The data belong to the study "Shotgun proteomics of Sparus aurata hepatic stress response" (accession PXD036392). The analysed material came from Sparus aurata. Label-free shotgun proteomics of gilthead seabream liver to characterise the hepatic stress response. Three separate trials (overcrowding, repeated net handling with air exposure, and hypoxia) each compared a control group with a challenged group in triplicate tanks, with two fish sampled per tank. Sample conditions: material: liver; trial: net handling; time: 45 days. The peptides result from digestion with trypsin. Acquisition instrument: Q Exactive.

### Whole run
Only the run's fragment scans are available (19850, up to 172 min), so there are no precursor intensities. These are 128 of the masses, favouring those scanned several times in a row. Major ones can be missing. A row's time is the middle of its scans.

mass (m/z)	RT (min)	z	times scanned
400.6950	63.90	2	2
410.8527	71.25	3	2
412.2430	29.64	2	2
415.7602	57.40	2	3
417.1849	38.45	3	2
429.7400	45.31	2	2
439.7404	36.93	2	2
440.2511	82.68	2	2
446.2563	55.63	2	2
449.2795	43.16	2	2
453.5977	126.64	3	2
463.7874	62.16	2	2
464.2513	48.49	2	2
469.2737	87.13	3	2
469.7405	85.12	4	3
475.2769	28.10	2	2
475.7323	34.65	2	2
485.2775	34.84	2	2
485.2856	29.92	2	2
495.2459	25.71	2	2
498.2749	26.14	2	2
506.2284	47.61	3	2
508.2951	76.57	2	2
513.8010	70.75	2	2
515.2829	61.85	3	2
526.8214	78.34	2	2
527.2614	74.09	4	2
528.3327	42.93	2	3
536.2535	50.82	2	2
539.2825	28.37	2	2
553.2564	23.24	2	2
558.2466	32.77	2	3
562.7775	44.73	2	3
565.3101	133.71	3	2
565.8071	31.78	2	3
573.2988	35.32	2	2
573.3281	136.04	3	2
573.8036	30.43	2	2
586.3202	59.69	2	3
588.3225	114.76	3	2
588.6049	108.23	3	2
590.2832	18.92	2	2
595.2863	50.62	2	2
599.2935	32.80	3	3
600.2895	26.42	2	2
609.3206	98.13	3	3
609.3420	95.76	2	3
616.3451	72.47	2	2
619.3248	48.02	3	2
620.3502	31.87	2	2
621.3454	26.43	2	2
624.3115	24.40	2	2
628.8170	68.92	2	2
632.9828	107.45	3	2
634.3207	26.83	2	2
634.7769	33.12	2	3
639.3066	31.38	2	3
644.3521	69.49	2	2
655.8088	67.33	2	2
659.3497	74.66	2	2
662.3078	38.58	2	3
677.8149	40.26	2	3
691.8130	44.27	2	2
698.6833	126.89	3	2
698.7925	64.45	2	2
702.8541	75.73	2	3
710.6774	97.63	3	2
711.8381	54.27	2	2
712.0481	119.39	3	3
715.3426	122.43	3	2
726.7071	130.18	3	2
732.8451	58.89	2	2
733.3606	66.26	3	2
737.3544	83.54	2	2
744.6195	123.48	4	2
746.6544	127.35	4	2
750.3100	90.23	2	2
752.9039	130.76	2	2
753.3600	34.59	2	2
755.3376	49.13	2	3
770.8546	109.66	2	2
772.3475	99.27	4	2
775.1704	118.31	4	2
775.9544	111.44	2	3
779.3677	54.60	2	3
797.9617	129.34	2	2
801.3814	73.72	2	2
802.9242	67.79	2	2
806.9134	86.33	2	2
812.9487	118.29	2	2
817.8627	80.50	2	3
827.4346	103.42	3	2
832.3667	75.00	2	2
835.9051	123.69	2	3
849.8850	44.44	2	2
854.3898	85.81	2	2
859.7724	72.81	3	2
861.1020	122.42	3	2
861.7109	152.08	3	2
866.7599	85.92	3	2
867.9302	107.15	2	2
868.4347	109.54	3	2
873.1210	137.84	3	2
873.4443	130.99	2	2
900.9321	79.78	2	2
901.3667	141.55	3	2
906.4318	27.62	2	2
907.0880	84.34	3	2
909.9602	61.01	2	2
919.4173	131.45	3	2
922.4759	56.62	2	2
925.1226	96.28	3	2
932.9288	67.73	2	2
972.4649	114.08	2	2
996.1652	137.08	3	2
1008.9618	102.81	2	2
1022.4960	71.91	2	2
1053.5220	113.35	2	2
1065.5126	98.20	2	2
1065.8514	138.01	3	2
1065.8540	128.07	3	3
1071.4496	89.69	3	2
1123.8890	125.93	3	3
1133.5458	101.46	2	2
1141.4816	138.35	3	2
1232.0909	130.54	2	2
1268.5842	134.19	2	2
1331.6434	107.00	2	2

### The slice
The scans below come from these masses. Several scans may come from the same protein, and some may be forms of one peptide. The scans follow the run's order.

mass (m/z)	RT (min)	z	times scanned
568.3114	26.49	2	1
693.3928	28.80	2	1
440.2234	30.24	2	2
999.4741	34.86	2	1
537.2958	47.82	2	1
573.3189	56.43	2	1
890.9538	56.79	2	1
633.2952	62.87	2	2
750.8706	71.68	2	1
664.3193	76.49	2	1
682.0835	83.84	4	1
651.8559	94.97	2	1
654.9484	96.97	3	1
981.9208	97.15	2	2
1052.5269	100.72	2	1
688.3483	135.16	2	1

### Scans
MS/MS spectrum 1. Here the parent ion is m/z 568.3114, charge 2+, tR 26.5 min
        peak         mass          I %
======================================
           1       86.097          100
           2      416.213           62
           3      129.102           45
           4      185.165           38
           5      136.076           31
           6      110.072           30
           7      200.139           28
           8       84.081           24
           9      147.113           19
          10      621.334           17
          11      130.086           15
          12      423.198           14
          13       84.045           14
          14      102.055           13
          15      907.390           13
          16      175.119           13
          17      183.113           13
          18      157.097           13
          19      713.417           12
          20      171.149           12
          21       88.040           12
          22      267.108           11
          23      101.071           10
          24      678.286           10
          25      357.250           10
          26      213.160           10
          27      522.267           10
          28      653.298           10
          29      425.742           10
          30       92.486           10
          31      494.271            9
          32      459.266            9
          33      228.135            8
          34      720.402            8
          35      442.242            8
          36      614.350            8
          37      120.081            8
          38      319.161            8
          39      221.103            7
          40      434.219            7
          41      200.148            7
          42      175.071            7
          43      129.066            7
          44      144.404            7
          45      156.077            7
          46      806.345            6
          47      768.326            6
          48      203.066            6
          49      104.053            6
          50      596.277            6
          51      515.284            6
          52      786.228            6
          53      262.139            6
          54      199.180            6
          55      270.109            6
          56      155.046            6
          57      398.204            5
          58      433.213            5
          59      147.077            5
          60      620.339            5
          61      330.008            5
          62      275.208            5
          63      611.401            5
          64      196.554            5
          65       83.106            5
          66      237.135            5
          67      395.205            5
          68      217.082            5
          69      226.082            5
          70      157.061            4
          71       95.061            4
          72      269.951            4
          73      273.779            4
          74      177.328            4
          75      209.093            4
Candidate sequences:
- GVEHVVVPGDK: 99%
From: proteasome endopeptidase complex (psmb12, A0A671XE38)
Assigned peaks:
y1	147.113
y2	262.139
y3	319.161
y4	416.213
y5	515.284
y6	614.350
y7	713.417
y8^2	425.742
b2	157.097
b4	423.198
b5	522.267
b6	621.334
b7	720.402
y1-NH3	130.086
y4-H2O	398.204
a2	129.102
a4	395.205
a5	494.271
int. PGD	270.109
Imm-E-H2O	84.045
Imm-K-NH3	84.081
Imm-D	88.040
Imm-E	102.055
Imm-H	110.072

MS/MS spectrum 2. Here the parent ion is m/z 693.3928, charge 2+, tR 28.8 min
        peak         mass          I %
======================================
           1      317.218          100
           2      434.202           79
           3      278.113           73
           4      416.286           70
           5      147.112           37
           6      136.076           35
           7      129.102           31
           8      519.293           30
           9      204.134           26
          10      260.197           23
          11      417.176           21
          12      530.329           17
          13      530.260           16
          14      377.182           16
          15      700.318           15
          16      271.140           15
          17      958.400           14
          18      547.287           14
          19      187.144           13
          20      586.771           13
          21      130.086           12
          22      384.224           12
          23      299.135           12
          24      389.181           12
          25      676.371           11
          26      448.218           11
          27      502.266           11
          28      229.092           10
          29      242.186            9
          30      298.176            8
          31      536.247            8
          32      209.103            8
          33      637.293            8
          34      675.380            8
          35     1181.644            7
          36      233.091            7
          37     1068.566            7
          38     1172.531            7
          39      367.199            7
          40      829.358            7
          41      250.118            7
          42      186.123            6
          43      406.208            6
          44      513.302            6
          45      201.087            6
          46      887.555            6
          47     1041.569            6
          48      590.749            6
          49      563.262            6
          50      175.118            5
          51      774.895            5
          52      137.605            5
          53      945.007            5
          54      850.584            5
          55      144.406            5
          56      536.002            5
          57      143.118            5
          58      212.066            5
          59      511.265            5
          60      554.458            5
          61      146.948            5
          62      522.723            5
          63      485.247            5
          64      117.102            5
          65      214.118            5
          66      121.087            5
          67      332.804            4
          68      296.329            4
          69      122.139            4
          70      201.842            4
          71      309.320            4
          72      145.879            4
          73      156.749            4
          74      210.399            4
Candidate sequences: unidentified

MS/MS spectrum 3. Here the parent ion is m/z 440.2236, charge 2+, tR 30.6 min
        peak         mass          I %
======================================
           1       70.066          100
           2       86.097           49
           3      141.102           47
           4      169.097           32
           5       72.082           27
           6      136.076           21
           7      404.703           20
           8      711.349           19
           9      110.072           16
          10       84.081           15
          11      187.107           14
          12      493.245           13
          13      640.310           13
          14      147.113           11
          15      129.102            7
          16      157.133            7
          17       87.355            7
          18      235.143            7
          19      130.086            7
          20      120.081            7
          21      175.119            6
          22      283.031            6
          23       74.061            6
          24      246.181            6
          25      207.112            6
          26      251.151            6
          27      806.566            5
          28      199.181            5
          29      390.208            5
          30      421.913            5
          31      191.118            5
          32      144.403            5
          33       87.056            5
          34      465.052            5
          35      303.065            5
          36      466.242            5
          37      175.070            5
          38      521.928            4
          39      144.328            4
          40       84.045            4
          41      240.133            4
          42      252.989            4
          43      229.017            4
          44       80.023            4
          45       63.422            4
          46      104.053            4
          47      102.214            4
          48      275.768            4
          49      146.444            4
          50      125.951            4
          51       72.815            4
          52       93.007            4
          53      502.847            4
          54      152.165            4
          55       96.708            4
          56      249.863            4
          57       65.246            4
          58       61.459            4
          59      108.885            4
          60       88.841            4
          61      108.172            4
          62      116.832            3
Candidate sequences:
- APAFSC(cam)VK: 99%
From: Serotransferrin (Tf, F2YLA1)
Assigned peaks:
y1	147.113
y2	246.181
y4	493.245
y5	640.310
y6	711.349
y7^2	404.703
b2	169.097
b3	240.133
y1-H2O	129.102
y1-NH3	130.086
a2	141.102
Imm-P	70.066
Imm-V	72.082
Imm-K-NH3	84.081
Imm-F	120.081

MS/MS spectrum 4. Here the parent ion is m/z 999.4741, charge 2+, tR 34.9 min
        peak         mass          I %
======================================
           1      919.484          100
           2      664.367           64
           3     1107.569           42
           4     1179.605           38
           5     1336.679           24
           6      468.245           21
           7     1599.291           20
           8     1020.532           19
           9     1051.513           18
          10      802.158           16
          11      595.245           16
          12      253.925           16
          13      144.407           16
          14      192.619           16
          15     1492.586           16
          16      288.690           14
Candidate sequences:
- STQNSGSSAASTPSAPVTGYK: 90%
From: LIM domain containing preferred translocation partner in lipoma (LPP, A0A671UUK3)
Assigned peaks:
y4	468.245
y6	664.367
y9	919.484
y10	1020.532
y11	1107.569
y14	1336.679

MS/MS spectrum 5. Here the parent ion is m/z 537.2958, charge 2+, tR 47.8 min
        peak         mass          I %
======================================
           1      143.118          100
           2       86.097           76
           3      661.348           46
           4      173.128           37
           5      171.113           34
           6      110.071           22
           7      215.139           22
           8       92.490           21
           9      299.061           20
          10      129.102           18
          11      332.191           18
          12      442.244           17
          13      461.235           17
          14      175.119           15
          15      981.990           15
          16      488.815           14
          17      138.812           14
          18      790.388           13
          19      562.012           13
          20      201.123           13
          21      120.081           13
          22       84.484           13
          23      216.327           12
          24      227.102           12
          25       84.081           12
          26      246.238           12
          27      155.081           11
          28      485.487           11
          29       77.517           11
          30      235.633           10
Candidate sequences:
- AVLESLEGQK: 99%
From: Triokinase/FMN cyclase (TKFC, A0A671VJH6)
Assigned peaks:
y3	332.191
y4	461.235
y6	661.348
y7	790.388
b2	171.113
y1-H2O	129.102
a2	143.118
int. SL-CO	173.128
int. SL	201.123
Imm-K-NH3	84.081
Imm-L/I	86.097

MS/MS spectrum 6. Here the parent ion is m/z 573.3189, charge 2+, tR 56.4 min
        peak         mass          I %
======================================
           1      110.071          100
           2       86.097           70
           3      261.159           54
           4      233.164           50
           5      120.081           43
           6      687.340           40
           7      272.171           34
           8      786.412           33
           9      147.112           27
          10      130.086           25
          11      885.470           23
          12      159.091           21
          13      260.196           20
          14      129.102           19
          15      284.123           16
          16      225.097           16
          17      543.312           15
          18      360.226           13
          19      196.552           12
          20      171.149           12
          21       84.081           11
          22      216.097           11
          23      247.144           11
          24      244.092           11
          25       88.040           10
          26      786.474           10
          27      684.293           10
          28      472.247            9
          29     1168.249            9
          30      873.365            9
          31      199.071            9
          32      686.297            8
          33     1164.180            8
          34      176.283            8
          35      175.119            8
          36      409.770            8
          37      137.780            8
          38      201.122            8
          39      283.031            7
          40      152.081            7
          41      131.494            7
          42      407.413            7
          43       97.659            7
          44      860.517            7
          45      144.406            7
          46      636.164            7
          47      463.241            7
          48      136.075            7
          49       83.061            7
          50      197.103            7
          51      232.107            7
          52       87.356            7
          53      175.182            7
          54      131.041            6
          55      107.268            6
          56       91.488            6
Candidate sequences:
- IFVVSQAEPR: 99%
From: Aspartate--tRNA ligase, cytoplasmic (DARS1, A0A671XKG4)
Assigned peaks:
y1	175.119
y2	272.171
y4	472.247
y6	687.340
y7	786.412
y8	885.470
b2	261.159
b3	360.226
a2	233.164
int. SQ	216.097
int. FV	247.144
Imm-L/I	86.097
Imm-F	120.081

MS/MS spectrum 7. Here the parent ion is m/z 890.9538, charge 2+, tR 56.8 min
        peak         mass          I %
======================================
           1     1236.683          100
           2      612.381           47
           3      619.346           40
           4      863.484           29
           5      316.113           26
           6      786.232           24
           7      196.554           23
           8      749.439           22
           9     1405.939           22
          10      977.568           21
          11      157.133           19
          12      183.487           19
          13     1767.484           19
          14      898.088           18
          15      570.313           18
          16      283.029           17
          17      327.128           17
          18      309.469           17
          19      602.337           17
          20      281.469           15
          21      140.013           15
Candidate sequences:
- DAEQTPYINHPIGVAR: 90%
From: Guanosine-3',5'-bis(diphosphate) 3'-pyrophosphohydrolase MESH1 (HDDC3, A0A671U510)
Assigned peaks:
y6	612.381
y7	749.439
y8	863.484
y10^2	570.313
y11	1236.683
b3	316.113

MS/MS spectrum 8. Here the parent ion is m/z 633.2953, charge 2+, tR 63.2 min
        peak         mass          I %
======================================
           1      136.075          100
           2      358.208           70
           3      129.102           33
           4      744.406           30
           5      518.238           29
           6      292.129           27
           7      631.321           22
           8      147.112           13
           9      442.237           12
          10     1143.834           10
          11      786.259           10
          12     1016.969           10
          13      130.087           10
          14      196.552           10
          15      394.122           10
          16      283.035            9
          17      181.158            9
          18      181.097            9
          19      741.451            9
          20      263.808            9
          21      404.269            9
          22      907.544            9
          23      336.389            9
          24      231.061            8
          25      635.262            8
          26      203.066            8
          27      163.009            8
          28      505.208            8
Candidate sequences:
- DDYQLIC(cam)PNK: 99%
From: Serotransferrin (Tf, F2YLA1)
Assigned peaks:
y1	147.112
y3	358.208
y4	518.238
y5	631.321
y6	744.406
b2	231.061
b3	394.122
b5	635.262
y1-H2O	129.102
y1-NH3	130.087
a2	203.066
int. YQ	292.129
Imm-Y	136.075

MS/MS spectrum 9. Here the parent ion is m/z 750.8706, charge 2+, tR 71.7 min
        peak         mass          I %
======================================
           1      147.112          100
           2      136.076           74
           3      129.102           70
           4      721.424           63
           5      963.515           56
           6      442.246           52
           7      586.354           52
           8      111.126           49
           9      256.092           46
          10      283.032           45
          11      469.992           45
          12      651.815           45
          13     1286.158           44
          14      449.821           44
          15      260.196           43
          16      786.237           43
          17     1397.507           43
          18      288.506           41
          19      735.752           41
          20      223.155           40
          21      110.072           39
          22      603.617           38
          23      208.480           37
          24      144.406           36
Candidate sequences: not identified

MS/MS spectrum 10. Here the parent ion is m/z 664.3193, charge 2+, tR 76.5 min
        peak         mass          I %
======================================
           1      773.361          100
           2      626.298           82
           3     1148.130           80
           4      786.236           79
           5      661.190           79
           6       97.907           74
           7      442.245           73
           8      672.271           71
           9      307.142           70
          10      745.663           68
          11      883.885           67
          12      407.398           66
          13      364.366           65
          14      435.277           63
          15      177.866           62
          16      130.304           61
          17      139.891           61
Candidate sequences:
- ASEGPLFYGVC(cam)K: 90%
From: Calcium regulated heat stable protein 1 (carhsp1, A0A671XST8)
Assigned peaks:
y2	307.142
y5	626.298
y6	773.361

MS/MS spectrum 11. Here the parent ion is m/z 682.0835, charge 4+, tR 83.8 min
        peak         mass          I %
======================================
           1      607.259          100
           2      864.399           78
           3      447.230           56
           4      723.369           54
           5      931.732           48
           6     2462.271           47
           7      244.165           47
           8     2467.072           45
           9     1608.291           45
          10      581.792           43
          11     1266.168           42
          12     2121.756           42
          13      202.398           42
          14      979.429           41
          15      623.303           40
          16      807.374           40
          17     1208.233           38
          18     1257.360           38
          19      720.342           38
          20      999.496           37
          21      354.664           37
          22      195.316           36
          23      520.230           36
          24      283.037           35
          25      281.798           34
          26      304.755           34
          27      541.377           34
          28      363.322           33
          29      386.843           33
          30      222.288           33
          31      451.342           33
Candidate sequences:
- TNHIGHAGFLNTVTVSPDGSLC(cam)ASGGR: 90%
From: Small ribosomal subunit protein RACK1 (RACK1, A0A671VDH3)
Assigned peaks:
y5	447.230
y6	607.259
y7	720.342
y8	807.374
y9	864.399
y10	979.429
b11^2	581.792
b12-H2O^2	623.303
b14-H2O^2	723.369

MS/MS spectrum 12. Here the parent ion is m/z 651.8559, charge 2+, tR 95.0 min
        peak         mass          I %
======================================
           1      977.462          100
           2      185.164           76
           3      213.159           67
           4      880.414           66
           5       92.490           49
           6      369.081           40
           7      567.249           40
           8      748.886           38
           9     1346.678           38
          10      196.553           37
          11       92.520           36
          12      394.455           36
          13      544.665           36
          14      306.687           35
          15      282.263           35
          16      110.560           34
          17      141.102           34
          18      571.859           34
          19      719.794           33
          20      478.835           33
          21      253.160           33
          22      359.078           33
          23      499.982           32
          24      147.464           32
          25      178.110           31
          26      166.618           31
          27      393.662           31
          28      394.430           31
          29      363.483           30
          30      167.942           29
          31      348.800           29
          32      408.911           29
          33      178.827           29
Candidate sequences:
- LVIPAELGYGDR: 90%
From: peptidylprolyl isomerase (FKBP2, A0A671YQ54)
Assigned peaks:
y5	567.249
y8	880.414
y9	977.462
b2	213.159
a2	185.164

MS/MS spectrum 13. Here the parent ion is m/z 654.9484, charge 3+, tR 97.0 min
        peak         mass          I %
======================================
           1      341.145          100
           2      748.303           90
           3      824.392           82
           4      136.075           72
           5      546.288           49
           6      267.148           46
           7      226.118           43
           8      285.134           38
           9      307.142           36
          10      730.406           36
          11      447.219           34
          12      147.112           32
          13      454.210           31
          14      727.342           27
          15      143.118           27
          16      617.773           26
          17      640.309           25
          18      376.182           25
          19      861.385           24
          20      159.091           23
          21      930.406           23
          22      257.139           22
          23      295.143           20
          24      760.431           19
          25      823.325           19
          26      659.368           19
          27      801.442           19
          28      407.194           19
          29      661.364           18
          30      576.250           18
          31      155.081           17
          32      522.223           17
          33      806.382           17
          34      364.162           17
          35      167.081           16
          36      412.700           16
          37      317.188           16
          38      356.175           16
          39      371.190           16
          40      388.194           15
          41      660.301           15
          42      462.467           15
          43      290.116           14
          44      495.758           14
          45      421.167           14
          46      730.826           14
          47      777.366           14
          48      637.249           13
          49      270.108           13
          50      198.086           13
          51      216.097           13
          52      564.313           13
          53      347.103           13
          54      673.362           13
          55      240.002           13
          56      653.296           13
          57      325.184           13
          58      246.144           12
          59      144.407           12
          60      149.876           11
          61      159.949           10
Candidate sequences:
- FFSEGC(cam)APGADPSSVFC(cam)K: 90%
From: Serotransferrin (Tf, F2YLA1)
Assigned peaks:
y1	147.112
y2	307.142
y3	454.210
y5	640.309
y6	727.342
y7	824.392
y7^2	412.700
b2	295.143
y2-NH3	290.116
y7-H2O	806.382
b3-H2O	364.162
a2	267.148
int. APG	226.118
int. PGAD	341.145
int. EGC(cam)	347.103
int. PSSV	371.190
int. FSEG	421.167

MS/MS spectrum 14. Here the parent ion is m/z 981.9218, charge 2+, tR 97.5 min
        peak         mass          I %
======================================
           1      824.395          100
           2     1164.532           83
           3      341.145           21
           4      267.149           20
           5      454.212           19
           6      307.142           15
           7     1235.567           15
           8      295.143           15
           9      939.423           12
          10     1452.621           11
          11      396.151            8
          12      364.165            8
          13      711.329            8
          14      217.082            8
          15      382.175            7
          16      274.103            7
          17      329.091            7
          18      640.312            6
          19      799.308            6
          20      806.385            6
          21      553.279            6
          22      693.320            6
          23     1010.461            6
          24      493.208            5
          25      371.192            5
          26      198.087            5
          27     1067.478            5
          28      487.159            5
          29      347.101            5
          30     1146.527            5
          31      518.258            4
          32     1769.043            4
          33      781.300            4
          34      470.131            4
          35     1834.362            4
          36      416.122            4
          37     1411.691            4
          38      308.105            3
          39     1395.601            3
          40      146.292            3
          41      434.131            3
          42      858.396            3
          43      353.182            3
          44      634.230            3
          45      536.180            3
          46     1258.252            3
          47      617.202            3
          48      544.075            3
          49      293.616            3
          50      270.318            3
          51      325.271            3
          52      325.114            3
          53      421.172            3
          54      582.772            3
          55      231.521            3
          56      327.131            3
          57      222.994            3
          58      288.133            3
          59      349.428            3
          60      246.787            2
Same neutral mass as scan 13, at another charge. The peaks in common include that scan's b2, y2, y3, y5 and y7.
Candidate sequences:
- FFSEGC(cam)APGADPSSVFC(cam)K: 99%
From: Serotransferrin (Tf, F2YLA1)
Assigned peaks:
y2	307.142
y3	454.212
y4	553.279
y5	640.312
y7	824.395
y8	939.423
y9	1010.461
y10	1067.478
y11	1164.532
y11^2	582.772
y12	1235.567
y13	1395.601
y14	1452.621
b2	295.143
b3	382.175
b7	799.308
y7-H2O	806.385
y11-H2O	1146.527
b3-H2O	364.165
b4-H2O	493.208
b7-H2O	781.300
a2	267.149
int. SE	217.082
int. SEG	274.103
int. FC(cam)	308.105
int. EGC(cam)-H2O	329.091
int. PGAD	341.145
int. EGC(cam)	347.101
int. PSSV	371.192
int. FSEG	421.172
int. SEGC(cam)	434.131
int. PSSVF	518.258

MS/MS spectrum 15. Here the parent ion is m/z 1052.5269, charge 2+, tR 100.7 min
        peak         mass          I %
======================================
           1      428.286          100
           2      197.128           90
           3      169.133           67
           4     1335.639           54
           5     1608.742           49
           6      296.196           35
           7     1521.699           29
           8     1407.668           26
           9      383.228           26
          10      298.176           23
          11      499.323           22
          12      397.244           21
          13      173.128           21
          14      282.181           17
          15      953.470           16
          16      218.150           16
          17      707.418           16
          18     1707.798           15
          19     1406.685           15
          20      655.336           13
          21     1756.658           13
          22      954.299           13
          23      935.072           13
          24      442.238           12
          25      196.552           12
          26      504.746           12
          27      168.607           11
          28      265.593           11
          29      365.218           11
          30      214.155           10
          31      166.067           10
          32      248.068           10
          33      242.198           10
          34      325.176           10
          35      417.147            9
Candidate sequences:
- SLPVVSN(deam)ASC(cam)TTNC(cam)LAPLAK: 85%
From: Glyceraldehyde-3-phosphate dehydrogenase (GAPDH, A0A671WIK2)
Assigned peaks:
y2	218.150
y4	428.286
y5	499.323
y12	1335.639
y13	1406.685
y14	1521.699
y15	1608.742
y16	1707.798
b3	298.176
b4	397.244
a2	173.128
int. PV-CO	169.133
int. PV	197.128
int. SC(cam)	248.068
int. LAP	282.181
int. PVV	296.196
int. PVVS	383.228

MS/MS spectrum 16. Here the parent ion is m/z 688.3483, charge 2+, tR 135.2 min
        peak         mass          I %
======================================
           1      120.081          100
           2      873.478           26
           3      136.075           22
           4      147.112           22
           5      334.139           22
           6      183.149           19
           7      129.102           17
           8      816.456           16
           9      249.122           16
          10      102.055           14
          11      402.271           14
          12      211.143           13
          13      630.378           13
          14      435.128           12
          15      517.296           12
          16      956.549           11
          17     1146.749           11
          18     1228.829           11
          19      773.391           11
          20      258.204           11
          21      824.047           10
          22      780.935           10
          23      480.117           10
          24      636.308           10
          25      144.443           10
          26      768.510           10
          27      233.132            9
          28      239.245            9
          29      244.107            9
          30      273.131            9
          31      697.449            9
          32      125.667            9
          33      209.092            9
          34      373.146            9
Candidate sequences:
- EPFEGWLDLAAK: 99%
From: Si:dkey-267n13.1 (zgc:110239, A0A671UJQ7)
Assigned peaks:
y1	147.112
y4	402.271
y5	517.296
y6	630.378
y7	816.456
y8	873.478
y1-H2O	129.102
b2-H2O	209.092
a1	102.055
int. GW	244.107
int. FEG	334.139
int. EGW	373.146
Imm-F	120.081

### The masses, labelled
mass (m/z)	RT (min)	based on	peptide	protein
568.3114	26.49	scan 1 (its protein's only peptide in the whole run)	GVEHVVVPGDK	psmb12 (rests on one peptide)
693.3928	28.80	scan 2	unassigned	-
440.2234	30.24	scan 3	APAFSC(cam)VK	Serotransferrin (F2YLA1)
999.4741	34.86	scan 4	STQNSGSSAASTPSAPVTGYK	LPP
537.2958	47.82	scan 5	AVLESLEGQK	TKFC
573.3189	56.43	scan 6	IFVVSQAEPR	DARS1
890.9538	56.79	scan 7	DAEQTPYINHPIGVAR	HDDC3
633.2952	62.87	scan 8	DDYQLIC(cam)PNK	Serotransferrin (F2YLA1)
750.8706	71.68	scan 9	unassigned	-
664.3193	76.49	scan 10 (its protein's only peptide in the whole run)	ASEGPLFYGVC(cam)K	carhsp1 (rests on one peptide)
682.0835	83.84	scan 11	TNHIGHAGFLNTVTVSPDGSLC(cam)ASGGR	RACK1
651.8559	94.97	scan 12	LVIPAELGYGDR	FKBP2
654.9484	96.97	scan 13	FFSEGC(cam)APGADPSSVFC(cam)K	Serotransferrin (F2YLA1)
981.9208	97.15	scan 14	FFSEGC(cam)APGADPSSVFC(cam)K	Serotransferrin (F2YLA1)
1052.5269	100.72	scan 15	SLPVVSN(deam)ASC(cam)TTNC(cam)LAPLAK	GAPDH
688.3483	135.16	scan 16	EPFEGWLDLAAK	Si:dkey-267n13.1 (A0A671UJQ7)

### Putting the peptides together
- Scans 3, 8, 13 and 14: 3 peptides of Serotransferrin (Tf, F2YLA1). These scans cover residues 44-51, 481-498 and 564-573 of its 691 residues.